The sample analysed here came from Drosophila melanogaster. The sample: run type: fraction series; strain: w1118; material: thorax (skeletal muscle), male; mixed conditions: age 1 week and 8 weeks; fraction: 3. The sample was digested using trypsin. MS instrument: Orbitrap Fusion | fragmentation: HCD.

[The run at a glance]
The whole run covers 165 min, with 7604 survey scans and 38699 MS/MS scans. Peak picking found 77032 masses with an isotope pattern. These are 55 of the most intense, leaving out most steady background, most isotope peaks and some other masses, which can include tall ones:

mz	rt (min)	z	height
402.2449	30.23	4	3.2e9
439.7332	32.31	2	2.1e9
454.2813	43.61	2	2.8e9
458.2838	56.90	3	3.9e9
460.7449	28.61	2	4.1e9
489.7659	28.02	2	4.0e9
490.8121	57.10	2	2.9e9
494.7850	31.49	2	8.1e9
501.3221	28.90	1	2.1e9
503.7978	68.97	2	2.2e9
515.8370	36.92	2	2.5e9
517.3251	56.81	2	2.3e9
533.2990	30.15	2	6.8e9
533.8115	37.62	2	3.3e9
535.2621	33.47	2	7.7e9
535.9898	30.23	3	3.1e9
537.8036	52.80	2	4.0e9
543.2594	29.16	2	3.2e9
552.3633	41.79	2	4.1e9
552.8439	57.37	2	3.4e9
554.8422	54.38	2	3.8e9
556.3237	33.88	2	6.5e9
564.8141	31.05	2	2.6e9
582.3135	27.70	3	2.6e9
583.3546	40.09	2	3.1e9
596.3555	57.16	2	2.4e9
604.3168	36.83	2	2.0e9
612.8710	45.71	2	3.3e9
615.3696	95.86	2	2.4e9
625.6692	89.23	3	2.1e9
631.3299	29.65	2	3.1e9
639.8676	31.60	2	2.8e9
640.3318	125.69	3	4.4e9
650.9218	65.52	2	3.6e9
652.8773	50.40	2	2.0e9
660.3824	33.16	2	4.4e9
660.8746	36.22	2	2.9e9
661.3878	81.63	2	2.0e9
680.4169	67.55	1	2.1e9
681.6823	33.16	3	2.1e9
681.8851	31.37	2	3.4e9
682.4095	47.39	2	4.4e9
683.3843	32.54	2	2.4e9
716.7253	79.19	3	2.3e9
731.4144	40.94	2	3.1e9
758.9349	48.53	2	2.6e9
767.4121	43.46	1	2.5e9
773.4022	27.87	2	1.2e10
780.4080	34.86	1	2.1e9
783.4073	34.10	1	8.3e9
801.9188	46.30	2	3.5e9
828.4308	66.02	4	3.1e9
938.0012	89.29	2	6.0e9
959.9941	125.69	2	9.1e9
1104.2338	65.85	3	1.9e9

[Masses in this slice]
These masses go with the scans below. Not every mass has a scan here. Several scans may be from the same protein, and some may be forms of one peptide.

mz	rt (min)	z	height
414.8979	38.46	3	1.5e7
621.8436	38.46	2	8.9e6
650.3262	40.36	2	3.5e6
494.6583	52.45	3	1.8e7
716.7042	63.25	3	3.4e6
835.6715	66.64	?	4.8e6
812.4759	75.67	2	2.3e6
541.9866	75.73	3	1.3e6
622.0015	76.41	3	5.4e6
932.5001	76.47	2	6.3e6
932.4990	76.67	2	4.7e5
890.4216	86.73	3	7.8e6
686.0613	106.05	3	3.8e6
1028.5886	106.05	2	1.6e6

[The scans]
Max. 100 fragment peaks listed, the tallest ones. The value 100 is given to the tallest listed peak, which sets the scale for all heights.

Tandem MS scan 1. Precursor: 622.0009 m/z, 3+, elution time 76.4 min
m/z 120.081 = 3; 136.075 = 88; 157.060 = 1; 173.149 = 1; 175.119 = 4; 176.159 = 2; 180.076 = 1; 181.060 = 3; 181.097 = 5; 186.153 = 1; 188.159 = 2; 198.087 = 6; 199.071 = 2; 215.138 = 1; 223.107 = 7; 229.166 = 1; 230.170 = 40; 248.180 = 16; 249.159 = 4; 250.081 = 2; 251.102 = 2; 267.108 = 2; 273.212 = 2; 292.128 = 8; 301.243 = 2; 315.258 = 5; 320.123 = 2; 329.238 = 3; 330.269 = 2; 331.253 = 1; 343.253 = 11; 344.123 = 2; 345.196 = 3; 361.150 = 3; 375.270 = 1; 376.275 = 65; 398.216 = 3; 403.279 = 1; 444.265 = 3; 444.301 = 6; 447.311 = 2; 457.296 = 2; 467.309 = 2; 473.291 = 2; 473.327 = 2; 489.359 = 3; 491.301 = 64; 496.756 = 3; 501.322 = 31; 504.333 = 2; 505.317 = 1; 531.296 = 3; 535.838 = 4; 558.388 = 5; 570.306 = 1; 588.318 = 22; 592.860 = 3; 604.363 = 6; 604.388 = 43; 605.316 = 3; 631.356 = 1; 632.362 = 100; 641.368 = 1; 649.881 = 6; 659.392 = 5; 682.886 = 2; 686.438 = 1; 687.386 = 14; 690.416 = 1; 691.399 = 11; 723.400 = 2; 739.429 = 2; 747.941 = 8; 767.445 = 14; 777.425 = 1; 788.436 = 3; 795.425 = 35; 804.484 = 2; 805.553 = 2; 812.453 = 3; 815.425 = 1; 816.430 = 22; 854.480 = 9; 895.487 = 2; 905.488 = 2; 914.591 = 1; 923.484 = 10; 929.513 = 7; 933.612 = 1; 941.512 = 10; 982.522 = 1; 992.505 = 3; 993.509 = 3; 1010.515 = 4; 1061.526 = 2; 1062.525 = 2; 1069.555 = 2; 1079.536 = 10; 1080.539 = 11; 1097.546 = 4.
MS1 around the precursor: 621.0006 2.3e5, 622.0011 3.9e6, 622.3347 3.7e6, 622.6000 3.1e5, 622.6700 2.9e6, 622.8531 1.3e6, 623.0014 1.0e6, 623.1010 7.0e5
Proposed peptide: (+229.16)-ITGMYQSSYLDK(+229.16)
Assignment confidence: near certain, 99%
From: glutamyl aminopeptidase (CG32473-RC, C7LAE2)
Annotated peaks: y1+ 376.28; y2+ 491.30; y3+ 604.39; y4+ 767.45; y5+ 854.48; y6+ 941.51; b1+ 343.25; b2+ 444.30; b3+ 501.32; b4+ 632.36; b5+ 795.43; b6+ 923.48; b7+ 1010.52; b8+ 1097.55; y2-H2O+ 473.29; b7-H2O+ 992.51; b8-H2O+ 1079.54; a1+ 315.26; a3+ 473.33; a4+ 604.36; a6+ 895.49; a7+ 982.52; a8+ 1069.56; internal-SY-CO 223.11; internal-SY 251.10; internal-YQ 292.13; immonium Y 136.08; whole tag 230.17; b7-H2O+ isotope 993.51; b8-H2O+ isotope 1080.54

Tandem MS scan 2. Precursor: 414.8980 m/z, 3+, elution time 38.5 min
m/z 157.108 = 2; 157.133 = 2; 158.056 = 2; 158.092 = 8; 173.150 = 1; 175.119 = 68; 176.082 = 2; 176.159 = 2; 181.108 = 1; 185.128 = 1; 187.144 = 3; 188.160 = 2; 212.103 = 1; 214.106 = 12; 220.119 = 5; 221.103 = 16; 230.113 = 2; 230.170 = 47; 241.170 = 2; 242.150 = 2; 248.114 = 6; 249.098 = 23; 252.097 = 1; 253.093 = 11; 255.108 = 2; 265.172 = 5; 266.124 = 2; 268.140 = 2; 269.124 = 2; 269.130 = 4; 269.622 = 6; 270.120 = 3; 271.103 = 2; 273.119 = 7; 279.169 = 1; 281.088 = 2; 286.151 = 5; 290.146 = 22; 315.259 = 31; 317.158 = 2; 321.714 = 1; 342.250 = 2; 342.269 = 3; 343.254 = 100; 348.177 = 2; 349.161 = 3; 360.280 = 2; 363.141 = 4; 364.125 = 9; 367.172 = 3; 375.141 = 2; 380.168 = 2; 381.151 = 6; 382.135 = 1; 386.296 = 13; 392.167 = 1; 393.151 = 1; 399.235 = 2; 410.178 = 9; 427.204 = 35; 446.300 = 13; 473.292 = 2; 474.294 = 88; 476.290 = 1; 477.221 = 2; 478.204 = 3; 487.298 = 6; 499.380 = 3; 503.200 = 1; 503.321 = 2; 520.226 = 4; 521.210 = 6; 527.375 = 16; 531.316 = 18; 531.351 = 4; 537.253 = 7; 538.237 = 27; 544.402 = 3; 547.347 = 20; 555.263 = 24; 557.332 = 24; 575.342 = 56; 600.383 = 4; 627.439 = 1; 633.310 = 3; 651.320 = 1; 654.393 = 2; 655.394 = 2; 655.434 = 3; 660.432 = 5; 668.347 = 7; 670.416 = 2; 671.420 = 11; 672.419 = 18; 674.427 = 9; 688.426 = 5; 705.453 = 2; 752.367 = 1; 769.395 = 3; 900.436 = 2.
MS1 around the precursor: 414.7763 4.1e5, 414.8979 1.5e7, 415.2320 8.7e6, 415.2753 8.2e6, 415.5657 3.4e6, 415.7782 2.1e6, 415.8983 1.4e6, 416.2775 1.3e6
Proposed peptide: (+229.16)-LMTLQHDR
Assignment confidence: near certain, 99%
From: ER membrane protein complex subunit 8/9 homolog (EMC8-9, Q9W1Y1)
Annotated peaks: y1+ 175.12; y2+ 290.15; y3+ 427.20; y3++ 214.11; y4+ 555.26; y5+ 668.35; y6+ 769.40; y7+ 900.44; b1+ 343.25; b2+ 474.29; b3+ 575.34; b4+ 688.43; y1-H2O+ 157.11; y1-NH3+ 158.09; y2-NH3+ 273.12; y3-NH3+ 410.18; y4-H2O+ 537.25; y4-NH3+ 538.24; y4-H2O++ 269.13; y4-NH3++ 269.62; y5-NH3+ 651.32; y6-NH3+ 752.37; b3-H2O+ 557.33; b4-H2O+ 670.42; a1+ 315.26; a2+ 446.30; a3+ 547.35; a4+ 660.43; internal-LQ 242.15; internal-HD 253.09; internal-QH 266.12; internal-QHD 381.15; whole tag 230.17

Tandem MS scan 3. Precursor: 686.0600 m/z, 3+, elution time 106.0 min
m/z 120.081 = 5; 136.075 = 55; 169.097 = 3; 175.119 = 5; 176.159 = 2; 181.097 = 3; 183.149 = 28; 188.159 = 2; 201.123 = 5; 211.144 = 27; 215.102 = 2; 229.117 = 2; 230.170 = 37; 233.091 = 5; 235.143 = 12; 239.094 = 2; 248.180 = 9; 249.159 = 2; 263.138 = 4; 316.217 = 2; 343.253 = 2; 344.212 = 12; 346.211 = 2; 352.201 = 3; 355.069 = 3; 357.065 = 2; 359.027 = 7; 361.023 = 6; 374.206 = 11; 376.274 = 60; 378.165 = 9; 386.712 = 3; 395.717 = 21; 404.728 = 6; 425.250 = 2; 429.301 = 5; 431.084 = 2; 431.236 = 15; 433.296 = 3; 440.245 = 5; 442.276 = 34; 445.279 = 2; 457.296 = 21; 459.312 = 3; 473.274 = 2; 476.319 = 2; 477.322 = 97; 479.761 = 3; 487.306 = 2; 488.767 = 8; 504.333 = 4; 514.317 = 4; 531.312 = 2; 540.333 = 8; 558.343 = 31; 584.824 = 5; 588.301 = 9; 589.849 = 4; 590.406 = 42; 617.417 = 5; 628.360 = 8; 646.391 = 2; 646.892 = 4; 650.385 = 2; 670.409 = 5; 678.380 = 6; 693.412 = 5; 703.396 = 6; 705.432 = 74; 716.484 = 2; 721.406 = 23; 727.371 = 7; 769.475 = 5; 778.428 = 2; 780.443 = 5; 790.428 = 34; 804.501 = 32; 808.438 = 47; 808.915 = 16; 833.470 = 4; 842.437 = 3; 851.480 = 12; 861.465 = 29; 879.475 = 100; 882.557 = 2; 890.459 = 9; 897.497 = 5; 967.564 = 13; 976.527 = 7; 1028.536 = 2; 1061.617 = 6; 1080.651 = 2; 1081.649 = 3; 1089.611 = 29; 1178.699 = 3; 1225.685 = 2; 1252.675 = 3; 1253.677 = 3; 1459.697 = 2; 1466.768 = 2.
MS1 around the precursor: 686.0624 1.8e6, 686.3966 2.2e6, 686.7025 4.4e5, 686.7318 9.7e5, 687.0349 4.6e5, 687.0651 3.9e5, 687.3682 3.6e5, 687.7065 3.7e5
Proposed peptide: (+229.16)-NLTYSAPLYVDITK(+229.16)
Assignment confidence: near certain, 99%
From: DNA-directed RNA polymerase II subunit RPB2 (Polr2B, P08266)
Annotated peaks: y1+ 376.27; y2+ 477.32; y3+ 590.41; y4+ 705.43; y5+ 804.50; y6+ 967.56; y7+ 1080.65; b1+ 344.21; b2+ 457.30; b3+ 558.34; b4+ 721.41; b5+ 808.44; b6+ 879.48; b7+ 976.53; b8+ 1089.61; b9+ 1252.68; b11+ 1466.77; y2-H2O+ 459.31; b3-H2O+ 540.33; b4-H2O+ 703.40; b5-H2O+ 790.43; b6-H2O+ 861.47; a1+ 316.22; a2+ 429.30; a4+ 693.41; a5+ 780.44; a6+ 851.48; a8+ 1061.62; internal-AP 169.10; internal-PL-CO 183.15; internal-DI-CO 201.12; internal-PL 211.14; internal-VD 215.10; internal-DI 229.12; internal-YV-CO 235.14; internal-YV 263.14; internal-PLY 374.21; internal-YVD 378.17; internal-PLYV 473.27; internal-PLYVD 588.30; immonium Y 136.08; whole tag 230.17; y7+ isotope 1081.65; b9+ isotope 1253.68

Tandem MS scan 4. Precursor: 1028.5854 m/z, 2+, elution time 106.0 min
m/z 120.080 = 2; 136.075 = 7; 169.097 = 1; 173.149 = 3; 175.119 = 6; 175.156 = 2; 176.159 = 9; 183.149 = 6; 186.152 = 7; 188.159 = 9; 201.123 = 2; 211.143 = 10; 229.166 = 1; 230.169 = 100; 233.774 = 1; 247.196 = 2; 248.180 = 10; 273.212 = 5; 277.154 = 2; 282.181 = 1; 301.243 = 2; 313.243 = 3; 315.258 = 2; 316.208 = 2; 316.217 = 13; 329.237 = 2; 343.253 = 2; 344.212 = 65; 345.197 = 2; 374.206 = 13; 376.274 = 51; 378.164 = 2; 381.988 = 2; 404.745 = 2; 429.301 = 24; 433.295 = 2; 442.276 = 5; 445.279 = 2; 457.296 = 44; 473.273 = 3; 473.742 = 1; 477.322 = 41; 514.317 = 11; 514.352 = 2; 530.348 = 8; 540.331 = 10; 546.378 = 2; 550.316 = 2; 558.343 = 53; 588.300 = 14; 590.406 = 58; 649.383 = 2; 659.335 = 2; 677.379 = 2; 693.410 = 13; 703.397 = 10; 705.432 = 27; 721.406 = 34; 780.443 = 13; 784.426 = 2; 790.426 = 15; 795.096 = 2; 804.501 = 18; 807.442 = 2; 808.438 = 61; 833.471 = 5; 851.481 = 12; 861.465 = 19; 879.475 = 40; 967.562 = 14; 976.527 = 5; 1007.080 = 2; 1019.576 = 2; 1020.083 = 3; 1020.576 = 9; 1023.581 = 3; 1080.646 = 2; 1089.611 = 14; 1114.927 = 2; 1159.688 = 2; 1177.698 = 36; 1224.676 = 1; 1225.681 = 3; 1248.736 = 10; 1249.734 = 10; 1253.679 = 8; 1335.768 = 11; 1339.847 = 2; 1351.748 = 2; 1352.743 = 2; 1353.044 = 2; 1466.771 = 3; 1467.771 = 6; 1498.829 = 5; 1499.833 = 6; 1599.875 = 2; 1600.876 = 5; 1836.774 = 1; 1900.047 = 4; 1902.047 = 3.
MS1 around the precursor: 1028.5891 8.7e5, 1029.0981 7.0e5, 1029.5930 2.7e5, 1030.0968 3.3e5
Same neutral mass as scan 3, at another charge and at about the same time. Recurring here: scan 3's b11+, y1+, y2+, y3+, y4+, y5+, y6+ and y7+.
Proposed peptide: (+229.16)-NLTYSAPLYVDITK(+229.16)
Assignment confidence: near certain, 99%
From: DNA-directed RNA polymerase II subunit RPB2 (Polr2B, P08266)
Annotated peaks: y1+ 376.27; y2+ 477.32; y3+ 590.41; y4+ 705.43; y5+ 804.50; y6+ 967.56; y7+ 1080.65; y8+ 1177.70; y9+ 1248.74; y10+ 1335.77; y11+ 1498.83; y12+ 1599.88; b1+ 344.21; b2+ 457.30; b3+ 558.34; b4+ 721.41; b5+ 808.44; b6+ 879.48; b7+ 976.53; b8+ 1089.61; b10+ 1351.75; b11+ 1466.77; y8-H2O+ 1159.69; b3-H2O+ 540.33; b4-H2O+ 703.40; b5-H2O+ 790.43; b6-H2O+ 861.47; a1+ 316.22; a2+ 429.30; a3+ 530.35; a4+ 693.41; a5+ 780.44; a6+ 851.48; precursor-H2O++ 1019.58; precursor-NH3++ 1020.08; internal-AP 169.10; internal-PL-CO 183.15; internal-PL 211.14; internal-LY 277.15; internal-APL 282.18; internal-PLY 374.21; internal-YVD 378.16; internal-PLYV 473.27; internal-PLYVD 588.30; immonium Y 136.08; whole tag 230.17; y9+ isotope 1249.73; b10+ isotope 1352.74; y11+ isotope 1499.83

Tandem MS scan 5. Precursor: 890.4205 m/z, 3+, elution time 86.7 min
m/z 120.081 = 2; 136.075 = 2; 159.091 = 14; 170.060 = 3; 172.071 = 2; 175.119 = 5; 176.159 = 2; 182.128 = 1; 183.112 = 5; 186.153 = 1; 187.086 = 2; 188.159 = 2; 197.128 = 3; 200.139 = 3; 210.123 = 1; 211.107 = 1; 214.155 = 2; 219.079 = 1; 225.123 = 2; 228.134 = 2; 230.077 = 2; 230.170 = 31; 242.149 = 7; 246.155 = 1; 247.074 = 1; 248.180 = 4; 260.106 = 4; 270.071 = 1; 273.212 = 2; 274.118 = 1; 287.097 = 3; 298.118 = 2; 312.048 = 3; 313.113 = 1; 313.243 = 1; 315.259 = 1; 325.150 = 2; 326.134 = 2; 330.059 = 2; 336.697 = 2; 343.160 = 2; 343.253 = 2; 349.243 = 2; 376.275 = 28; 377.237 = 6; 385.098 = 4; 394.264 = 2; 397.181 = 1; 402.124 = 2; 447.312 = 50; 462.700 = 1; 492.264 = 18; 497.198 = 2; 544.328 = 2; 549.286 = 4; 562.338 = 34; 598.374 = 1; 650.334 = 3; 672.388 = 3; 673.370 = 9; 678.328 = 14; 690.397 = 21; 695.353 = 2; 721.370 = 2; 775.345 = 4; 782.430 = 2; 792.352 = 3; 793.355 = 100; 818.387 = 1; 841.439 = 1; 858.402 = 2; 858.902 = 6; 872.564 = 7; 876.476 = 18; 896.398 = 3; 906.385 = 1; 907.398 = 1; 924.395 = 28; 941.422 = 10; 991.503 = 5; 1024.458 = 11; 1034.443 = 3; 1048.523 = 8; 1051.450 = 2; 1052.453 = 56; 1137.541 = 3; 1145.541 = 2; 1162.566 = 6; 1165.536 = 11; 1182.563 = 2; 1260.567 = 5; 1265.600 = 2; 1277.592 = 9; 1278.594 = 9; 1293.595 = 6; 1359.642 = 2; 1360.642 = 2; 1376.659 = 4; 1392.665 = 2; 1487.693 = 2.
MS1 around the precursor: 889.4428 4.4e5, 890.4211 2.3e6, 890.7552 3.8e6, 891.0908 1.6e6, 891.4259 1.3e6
Proposed peptide: (+229.16)-FDGEDMQIQVDNGDWQDAK(+229.16)
Assignment confidence: near certain, 99%
From: GM14617p (Mccc1, Q9V9T5)
Annotated peaks: y1+ 376.28; y2+ 447.31; y3+ 562.34; y4+ 690.40; y5+ 876.48; y6+ 991.50; y7+ 1048.52; y8+ 1162.57; y9+ 1277.59; y10+ 1376.66; b1+ 377.24; b2+ 492.26; b3+ 549.29; b4+ 678.33; b5+ 793.36; b6+ 924.40; b7+ 1052.45; b8+ 1165.54; b9+ 1293.60; b10+ 1392.67; y3-H2O+ 544.33; y4-H2O+ 672.39; y4-NH3+ 673.37; y4-H2O++ 336.70; y8-NH3+ 1145.54; y9-NH3+ 1260.57; y10-NH3+ 1359.64; y11-NH3+ 1487.69; b5-H2O+ 775.35; b6-H2O+ 906.39; b7-H2O+ 1034.44; a1+ 349.24; a4+ 650.33; a6+ 896.40; a7+ 1024.46; a8+ 1137.54; a9+ 1265.60; internal-NG 172.07; internal-QV-CO 200.14; internal-QI-CO 214.16; internal-DM-CO 219.08; internal-QV 228.13; internal-DN 230.08; internal-QI 242.15; internal-DM 247.07; internal-MQ 260.11; internal-DNG 287.10; internal-QVD 343.16; internal-DNGD 402.12; immonium F 120.08; immonium W 159.09; whole tag 230.17; y9+ isotope 1278.59; y10-NH3+ isotope 1360.64

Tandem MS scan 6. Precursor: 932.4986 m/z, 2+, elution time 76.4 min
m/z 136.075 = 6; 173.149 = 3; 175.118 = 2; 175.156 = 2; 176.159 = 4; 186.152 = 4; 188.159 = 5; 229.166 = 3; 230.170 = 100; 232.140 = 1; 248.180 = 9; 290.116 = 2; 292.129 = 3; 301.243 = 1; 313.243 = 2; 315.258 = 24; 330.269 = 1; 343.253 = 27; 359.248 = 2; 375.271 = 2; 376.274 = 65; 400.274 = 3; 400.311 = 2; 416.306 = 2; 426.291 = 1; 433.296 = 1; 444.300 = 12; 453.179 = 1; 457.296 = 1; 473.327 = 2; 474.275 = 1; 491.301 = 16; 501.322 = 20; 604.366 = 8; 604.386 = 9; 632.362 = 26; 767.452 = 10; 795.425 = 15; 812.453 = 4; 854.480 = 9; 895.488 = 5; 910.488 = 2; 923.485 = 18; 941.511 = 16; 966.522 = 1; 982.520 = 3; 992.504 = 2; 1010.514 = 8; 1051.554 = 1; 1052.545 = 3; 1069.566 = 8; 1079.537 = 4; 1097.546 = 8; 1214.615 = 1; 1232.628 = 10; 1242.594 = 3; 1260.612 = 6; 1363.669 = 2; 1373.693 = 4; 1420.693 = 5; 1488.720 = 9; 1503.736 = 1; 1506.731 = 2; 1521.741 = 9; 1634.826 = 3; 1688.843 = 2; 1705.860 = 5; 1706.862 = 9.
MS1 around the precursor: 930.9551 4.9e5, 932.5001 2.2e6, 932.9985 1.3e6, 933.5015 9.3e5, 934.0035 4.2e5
The same neutral mass as scan 1, at another charge and at about the same time. The peaks in common include scan 1's b7+, b8+, y1+, y2+, y3+, y4+, y5+ and y6+.
Proposed peptide: (+229.16)-ITGMYQSSYLDK(+229.16)
Assignment confidence: near certain, 99%
From: glutamyl aminopeptidase (CG32473-RC, C7LAE2)
Annotated peaks: y1+ 376.27; y2+ 491.30; y3+ 604.39; y4+ 767.45; y5+ 854.48; y6+ 941.51; y7+ 1069.57; y8+ 1232.63; y9+ 1363.67; y10+ 1420.69; y11+ 1521.74; b1+ 343.25; b2+ 444.30; b3+ 501.32; b4+ 632.36; b5+ 795.43; b6+ 923.49; b7+ 1010.51; b8+ 1097.55; b9+ 1260.61; b10+ 1373.69; b11+ 1488.72; y1-NH3+ 359.25; y2-NH3+ 474.28; y7-H2O+ 1051.55; y7-NH3+ 1052.55; y8-H2O+ 1214.62; y11-H2O+ 1503.74; b2-H2O+ 426.29; b7-H2O+ 992.50; b8-H2O+ 1079.54; b9-H2O+ 1242.59; a1+ 315.26; a2+ 416.31; a3+ 473.33; a4+ 604.37; a6+ 895.49; a7+ 982.52; internal-TGM 290.12; internal-YQ 292.13; internal-TGMY 453.18; immonium Y 136.08; whole tag 230.17

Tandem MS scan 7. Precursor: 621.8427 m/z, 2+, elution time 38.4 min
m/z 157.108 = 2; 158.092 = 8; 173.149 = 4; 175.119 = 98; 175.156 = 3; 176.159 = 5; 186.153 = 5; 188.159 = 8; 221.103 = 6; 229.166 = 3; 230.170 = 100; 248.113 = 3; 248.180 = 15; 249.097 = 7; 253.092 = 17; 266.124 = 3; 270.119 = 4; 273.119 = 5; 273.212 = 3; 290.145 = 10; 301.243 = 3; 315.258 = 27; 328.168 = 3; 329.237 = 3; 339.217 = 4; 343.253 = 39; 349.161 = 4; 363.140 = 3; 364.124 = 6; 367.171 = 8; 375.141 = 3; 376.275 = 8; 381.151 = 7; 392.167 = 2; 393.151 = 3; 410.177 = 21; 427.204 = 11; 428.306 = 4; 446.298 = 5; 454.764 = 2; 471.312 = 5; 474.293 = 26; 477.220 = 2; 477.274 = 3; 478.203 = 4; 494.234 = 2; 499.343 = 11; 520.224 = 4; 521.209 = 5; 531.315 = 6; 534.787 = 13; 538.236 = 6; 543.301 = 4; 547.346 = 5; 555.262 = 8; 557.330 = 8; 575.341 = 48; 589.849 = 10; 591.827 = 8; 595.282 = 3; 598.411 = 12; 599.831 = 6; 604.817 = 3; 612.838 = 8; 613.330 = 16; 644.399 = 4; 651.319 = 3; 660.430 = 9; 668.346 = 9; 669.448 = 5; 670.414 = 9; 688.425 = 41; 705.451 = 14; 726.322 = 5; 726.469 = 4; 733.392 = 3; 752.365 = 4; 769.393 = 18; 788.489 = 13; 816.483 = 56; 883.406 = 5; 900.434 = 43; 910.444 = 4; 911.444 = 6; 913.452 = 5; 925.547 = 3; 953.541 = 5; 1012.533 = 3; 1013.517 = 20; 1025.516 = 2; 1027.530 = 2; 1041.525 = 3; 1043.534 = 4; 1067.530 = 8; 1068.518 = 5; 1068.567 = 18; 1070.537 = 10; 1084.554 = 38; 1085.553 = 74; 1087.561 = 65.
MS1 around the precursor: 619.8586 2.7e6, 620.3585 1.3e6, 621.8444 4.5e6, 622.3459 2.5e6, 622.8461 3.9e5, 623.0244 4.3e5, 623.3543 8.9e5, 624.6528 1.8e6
Same neutral mass as scan 2, in a different charge state and at about the same time. Shared peaks include scan 2's b4+, y1+, y2+, y3+, y4+, y5+, y6+ and y7+.
Proposed peptide: (+229.16)-LMTLQHDR
Assignment confidence: near certain, 99%
From: ER membrane protein complex subunit 8/9 homolog (EMC8-9, Q9W1Y1)
Annotated peaks: y1+ 175.12; y2+ 290.15; y3+ 427.20; y4+ 555.26; y5+ 668.35; y6+ 769.39; y7+ 900.43; b1+ 343.25; b2+ 474.29; b3+ 575.34; b4+ 688.43; b5+ 816.48; b6+ 953.54; b6++ 477.27; b7+ 1068.57; b7++ 534.79; y1-H2O+ 157.11; y1-NH3+ 158.09; y2-NH3+ 273.12; y3-NH3+ 410.18; y4-NH3+ 538.24; y5-NH3+ 651.32; y6-NH3+ 752.37; y7-NH3+ 883.41; b3-H2O+ 557.33; b4-H2O+ 670.41; a1+ 315.26; a2+ 446.30; a3+ 547.35; a4+ 660.43; a5+ 788.49; a6+ 925.55; precursor-H2O++ 612.84; precursor-NH3++ 613.33; internal-HD 253.09; internal-QH 266.12; internal-QHD 381.15; internal-LQHD 494.23; whole tag 230.17

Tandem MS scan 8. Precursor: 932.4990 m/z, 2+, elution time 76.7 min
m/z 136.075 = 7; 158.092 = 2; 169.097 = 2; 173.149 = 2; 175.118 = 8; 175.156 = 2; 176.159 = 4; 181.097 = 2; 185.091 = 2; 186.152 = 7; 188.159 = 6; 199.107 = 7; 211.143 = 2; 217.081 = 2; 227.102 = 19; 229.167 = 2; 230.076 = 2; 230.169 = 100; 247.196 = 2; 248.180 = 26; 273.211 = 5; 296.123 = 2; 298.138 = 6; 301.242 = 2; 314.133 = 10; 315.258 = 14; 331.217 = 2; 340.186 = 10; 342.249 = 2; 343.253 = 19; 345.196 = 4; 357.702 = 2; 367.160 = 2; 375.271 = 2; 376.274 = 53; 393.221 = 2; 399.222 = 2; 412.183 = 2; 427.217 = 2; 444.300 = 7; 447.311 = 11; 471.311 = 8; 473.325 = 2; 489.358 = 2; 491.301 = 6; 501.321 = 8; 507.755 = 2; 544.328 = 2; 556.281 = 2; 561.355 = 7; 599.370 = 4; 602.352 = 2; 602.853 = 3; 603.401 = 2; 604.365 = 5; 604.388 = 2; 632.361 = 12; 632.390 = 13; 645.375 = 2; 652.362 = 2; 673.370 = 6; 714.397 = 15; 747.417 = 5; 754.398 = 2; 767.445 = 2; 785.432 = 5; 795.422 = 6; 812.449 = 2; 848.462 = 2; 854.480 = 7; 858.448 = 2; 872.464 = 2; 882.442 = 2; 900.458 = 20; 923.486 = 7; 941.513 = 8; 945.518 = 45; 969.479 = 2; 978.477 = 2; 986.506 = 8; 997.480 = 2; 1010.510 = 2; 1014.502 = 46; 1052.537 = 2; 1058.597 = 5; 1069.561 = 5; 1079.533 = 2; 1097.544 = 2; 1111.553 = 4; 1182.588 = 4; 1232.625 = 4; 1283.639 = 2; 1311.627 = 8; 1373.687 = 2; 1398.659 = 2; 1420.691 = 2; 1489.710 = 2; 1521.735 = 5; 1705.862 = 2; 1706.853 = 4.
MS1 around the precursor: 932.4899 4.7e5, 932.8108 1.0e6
Same precursor as scan 6 and at about the same time. The peaks in common include scan 6's y3+, y4+, y5+, y6+, y7+, y8+, y10+ and y11+.
Proposed peptide: (+229.16)-ITGMYQSSYLDK(+229.16)
Assignment confidence: near certain, 99%
From: glutamyl aminopeptidase (CG32473-RC, C7LAE2)
Annotated peaks: y1+ 376.27; y2+ 491.30; y3+ 604.39; y4+ 767.45; y5+ 854.48; y6+ 941.51; y7+ 1069.56; y8+ 1232.63; y10+ 1420.69; y11+ 1521.74; b1+ 343.25; b2+ 444.30; b3+ 501.32; b4+ 632.36; b5+ 795.42; b6+ 923.49; b7+ 1010.51; b8+ 1097.54; b10+ 1373.69; y7-NH3+ 1052.54; b8-H2O+ 1079.53; a1+ 315.26; a3+ 473.33; a4+ 604.37; immonium Y 136.08; whole tag 230.17

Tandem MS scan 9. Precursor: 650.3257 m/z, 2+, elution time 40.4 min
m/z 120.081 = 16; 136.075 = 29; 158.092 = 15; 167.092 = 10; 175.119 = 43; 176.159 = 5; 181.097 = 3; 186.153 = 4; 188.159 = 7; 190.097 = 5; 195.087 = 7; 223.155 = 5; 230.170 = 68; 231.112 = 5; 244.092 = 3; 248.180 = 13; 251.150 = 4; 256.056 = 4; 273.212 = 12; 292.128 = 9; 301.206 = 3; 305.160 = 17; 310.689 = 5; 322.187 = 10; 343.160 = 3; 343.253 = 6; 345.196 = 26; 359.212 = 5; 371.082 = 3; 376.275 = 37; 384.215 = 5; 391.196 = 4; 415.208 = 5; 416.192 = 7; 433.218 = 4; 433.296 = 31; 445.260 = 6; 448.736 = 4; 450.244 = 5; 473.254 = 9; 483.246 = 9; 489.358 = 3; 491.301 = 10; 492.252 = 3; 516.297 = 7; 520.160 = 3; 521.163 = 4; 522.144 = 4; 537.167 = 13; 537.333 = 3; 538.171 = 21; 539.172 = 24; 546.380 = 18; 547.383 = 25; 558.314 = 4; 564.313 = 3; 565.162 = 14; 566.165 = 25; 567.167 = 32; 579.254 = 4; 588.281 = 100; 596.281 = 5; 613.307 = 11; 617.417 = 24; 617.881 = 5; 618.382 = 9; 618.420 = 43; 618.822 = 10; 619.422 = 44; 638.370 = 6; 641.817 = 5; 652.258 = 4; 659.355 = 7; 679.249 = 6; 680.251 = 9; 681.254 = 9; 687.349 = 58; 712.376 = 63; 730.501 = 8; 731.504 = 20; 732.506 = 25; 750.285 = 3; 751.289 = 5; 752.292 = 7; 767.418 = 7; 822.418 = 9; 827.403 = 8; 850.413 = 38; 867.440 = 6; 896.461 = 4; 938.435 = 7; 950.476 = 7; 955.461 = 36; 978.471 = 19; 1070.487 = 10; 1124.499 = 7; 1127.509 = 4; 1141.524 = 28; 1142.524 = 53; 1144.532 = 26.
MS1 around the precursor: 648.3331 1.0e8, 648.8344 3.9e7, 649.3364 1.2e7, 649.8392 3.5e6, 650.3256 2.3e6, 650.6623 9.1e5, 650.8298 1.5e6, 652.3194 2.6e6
Proposed peptide: (+229.16)-DQDVYQFR
Assignment confidence: very likely, 90%
From: AT12926p (Trax-RB, D0IQD7)
Annotated peaks: y1+ 175.12; y2+ 322.19; y3+ 450.24; y4+ 613.31; y5+ 712.38; y6+ 827.40; y7+ 955.46; b1+ 345.20; b2+ 473.25; b3+ 588.28; b4+ 687.35; b5+ 850.41; b6+ 978.47; y1-NH3+ 158.09; y2-NH3+ 305.16; y3-NH3+ 433.22; y4-NH3+ 596.28; y7-NH3+ 938.44; a2+ 445.26; a4+ 659.36; a5+ 822.42; a6+ 950.48; precursor-NH3++ 641.82; internal-QDV 343.16; internal-VYQ 391.20; immonium F 120.08; immonium Y 136.08; whole tag 230.17

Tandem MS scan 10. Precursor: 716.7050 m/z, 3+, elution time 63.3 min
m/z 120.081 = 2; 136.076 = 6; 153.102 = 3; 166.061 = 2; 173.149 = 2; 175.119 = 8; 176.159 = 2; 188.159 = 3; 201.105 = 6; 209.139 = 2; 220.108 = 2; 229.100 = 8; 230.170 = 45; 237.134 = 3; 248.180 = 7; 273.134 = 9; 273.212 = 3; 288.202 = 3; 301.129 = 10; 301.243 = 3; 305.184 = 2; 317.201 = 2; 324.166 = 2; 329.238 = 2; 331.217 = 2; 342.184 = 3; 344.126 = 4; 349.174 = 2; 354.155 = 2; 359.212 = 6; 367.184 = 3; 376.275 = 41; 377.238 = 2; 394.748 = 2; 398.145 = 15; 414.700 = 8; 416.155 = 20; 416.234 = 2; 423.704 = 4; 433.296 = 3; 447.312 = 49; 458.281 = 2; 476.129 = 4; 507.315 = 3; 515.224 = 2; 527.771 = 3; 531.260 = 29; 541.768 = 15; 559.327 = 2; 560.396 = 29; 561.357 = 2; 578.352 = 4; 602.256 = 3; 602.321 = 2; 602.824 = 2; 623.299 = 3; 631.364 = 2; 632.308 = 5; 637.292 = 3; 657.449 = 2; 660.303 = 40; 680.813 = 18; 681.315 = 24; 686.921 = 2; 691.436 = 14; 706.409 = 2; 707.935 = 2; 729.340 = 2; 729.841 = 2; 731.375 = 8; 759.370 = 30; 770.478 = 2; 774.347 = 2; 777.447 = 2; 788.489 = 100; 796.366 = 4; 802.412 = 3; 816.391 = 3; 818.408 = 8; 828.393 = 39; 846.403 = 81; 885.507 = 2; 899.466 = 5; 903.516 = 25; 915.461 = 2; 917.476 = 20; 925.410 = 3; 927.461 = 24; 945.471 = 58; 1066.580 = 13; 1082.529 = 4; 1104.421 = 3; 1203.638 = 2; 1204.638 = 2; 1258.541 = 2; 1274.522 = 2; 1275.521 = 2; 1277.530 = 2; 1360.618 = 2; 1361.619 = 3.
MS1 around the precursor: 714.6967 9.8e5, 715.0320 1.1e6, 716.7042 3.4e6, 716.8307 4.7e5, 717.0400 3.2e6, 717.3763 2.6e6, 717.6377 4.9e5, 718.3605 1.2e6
Proposed peptide: (+229.16)-EGDEVSVHYDPMIAK(+229.16)
Assignment confidence: near certain, 99%
From: GM14617p (Mccc1, Q9V9T5)
Annotated peaks: y1+ 376.28; y2+ 447.31; y3+ 560.40; y4+ 691.44; y5+ 788.49; y5++ 394.75; y6+ 903.52; y7+ 1066.58; y8+ 1203.64; y8++ 602.32; b1+ 359.21; b2+ 416.23; b3+ 531.26; b4+ 660.30; b5+ 759.37; b6+ 846.40; b7+ 945.47; b8+ 1082.53; b8++ 541.77; b9++ 623.30; b10+ 1360.62; b10++ 680.81; b11++ 729.34; y6-H2O+ 885.51; b6-H2O+ 828.39; b7-H2O+ 927.46; a1+ 331.22; a4+ 632.31; a5+ 731.38; a6+ 818.41; a7+ 917.48; internal-PM-CO 201.11; internal-VH-CO 209.14; internal-PM 229.10; internal-VH 237.13; internal-HY-CO 273.13; internal-HY 301.13; internal-SVH 324.17; internal-PMI 342.18; internal-DPM 344.13; internal-HYD 416.16; internal-VHYD 515.22; immonium Y 136.08; whole tag 230.17; y8++ isotope 602.82; b10++ isotope 681.32; b11++ isotope 729.84; y8+ isotope 1204.64; b10+ isotope 1361.62

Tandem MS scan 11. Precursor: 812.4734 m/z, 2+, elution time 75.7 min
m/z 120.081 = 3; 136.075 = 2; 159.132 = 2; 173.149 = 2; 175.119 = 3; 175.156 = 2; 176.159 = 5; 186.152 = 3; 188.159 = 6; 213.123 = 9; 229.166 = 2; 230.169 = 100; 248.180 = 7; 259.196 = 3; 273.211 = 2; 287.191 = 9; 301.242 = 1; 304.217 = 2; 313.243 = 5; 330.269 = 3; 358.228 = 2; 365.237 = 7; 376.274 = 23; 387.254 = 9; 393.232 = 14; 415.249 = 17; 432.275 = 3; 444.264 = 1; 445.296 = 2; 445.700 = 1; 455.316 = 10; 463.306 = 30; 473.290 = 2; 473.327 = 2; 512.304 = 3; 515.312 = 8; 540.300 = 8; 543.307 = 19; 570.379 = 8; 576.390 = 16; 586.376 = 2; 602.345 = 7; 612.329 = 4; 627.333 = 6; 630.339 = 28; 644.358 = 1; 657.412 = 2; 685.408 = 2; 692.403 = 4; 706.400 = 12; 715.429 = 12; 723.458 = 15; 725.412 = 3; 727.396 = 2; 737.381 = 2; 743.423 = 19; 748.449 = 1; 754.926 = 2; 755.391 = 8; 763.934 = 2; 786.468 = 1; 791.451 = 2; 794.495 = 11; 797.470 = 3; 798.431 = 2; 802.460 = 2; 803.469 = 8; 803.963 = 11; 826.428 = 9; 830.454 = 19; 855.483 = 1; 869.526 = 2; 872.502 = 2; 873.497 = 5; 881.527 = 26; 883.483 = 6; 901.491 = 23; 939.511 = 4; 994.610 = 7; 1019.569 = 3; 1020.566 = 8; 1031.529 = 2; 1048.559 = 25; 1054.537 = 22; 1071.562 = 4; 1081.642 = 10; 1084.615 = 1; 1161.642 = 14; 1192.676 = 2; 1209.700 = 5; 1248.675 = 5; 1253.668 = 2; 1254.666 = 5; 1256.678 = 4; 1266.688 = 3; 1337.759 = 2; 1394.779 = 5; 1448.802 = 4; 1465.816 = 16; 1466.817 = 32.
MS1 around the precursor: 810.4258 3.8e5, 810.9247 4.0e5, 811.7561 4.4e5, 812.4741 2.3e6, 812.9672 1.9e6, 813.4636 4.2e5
Proposed peptide: (+229.16)-GQQSISAFISK(+229.16)
Assignment confidence: near certain, 99%
From: Protein HBS1 (HBS1, Q9W074)
Annotated peaks: y1+ 376.27; y2+ 463.31; y3+ 576.39; y4+ 723.46; y5+ 794.50; y6+ 881.53; y7+ 994.61; y8+ 1081.64; y9+ 1209.70; y10+ 1337.76; b1+ 287.19; b2+ 415.25; b3+ 543.31; b4+ 630.34; b5+ 743.42; b6+ 830.45; b7+ 901.49; b8+ 1048.56; b9+ 1161.64; b10+ 1248.68; y2-H2O+ 445.30; y9-NH3+ 1192.68; b4-H2O+ 612.33; b5-H2O+ 725.41; b7-H2O+ 883.48; b8-NH3+ 1031.53; a1+ 259.20; a2+ 387.25; a3+ 515.31; a4+ 602.35; a5+ 715.43; a6+ 802.46; a7+ 873.50; a8+ 1020.57; precursor-H2O++ 803.47; precursor-NH3++ 803.96; immonium F 120.08; whole tag 230.17

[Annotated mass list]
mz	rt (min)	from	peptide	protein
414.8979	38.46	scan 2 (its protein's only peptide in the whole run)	(+229.16)-LMTLQHDR	EMC8-9 (rests on one peptide)
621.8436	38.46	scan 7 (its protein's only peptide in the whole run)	(+229.16)-LMTLQHDR	EMC8-9 (rests on one peptide)
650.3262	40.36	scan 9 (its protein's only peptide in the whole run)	(+229.16)-DQDVYQFR	Trax-RB (rests on one peptide)
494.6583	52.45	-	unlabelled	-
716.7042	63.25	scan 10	(+229.16)-EGDEVSVHYDPMIAK(+229.16)	Mccc1
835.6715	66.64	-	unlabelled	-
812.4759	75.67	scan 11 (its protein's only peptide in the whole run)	(+229.16)-GQQSISAFISK(+229.16)	HBS1 (rests on one peptide)
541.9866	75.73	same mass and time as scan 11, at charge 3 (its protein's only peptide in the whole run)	(+229.16)-GQQSISAFISK(+229.16)	HBS1 (rests on one peptide)
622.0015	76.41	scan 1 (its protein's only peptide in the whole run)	(+229.16)-ITGMYQSSYLDK(+229.16)	glutamyl aminopeptidase (C7LAE2) (rests on one peptide)
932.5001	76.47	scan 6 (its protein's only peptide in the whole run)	(+229.16)-ITGMYQSSYLDK(+229.16)	glutamyl aminopeptidase (C7LAE2) (rests on one peptide)
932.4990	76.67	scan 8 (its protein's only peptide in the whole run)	(+229.16)-ITGMYQSSYLDK(+229.16)	glutamyl aminopeptidase (C7LAE2) (rests on one peptide)
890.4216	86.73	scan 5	(+229.16)-FDGEDMQIQVDNGDWQDAK(+229.16)	Mccc1
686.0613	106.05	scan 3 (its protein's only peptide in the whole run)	(+229.16)-NLTYSAPLYVDITK(+229.16)	Polr2B (rests on one peptide)
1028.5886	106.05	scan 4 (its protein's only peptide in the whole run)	(+229.16)-NLTYSAPLYVDITK(+229.16)	Polr2B (rests on one peptide)

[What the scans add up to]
- Scans 5 and 10: 2 peptides of GM14617p (Mccc1, Q9V9T5). These scans cover residues 401-415 and 543-561 of its 698 residues.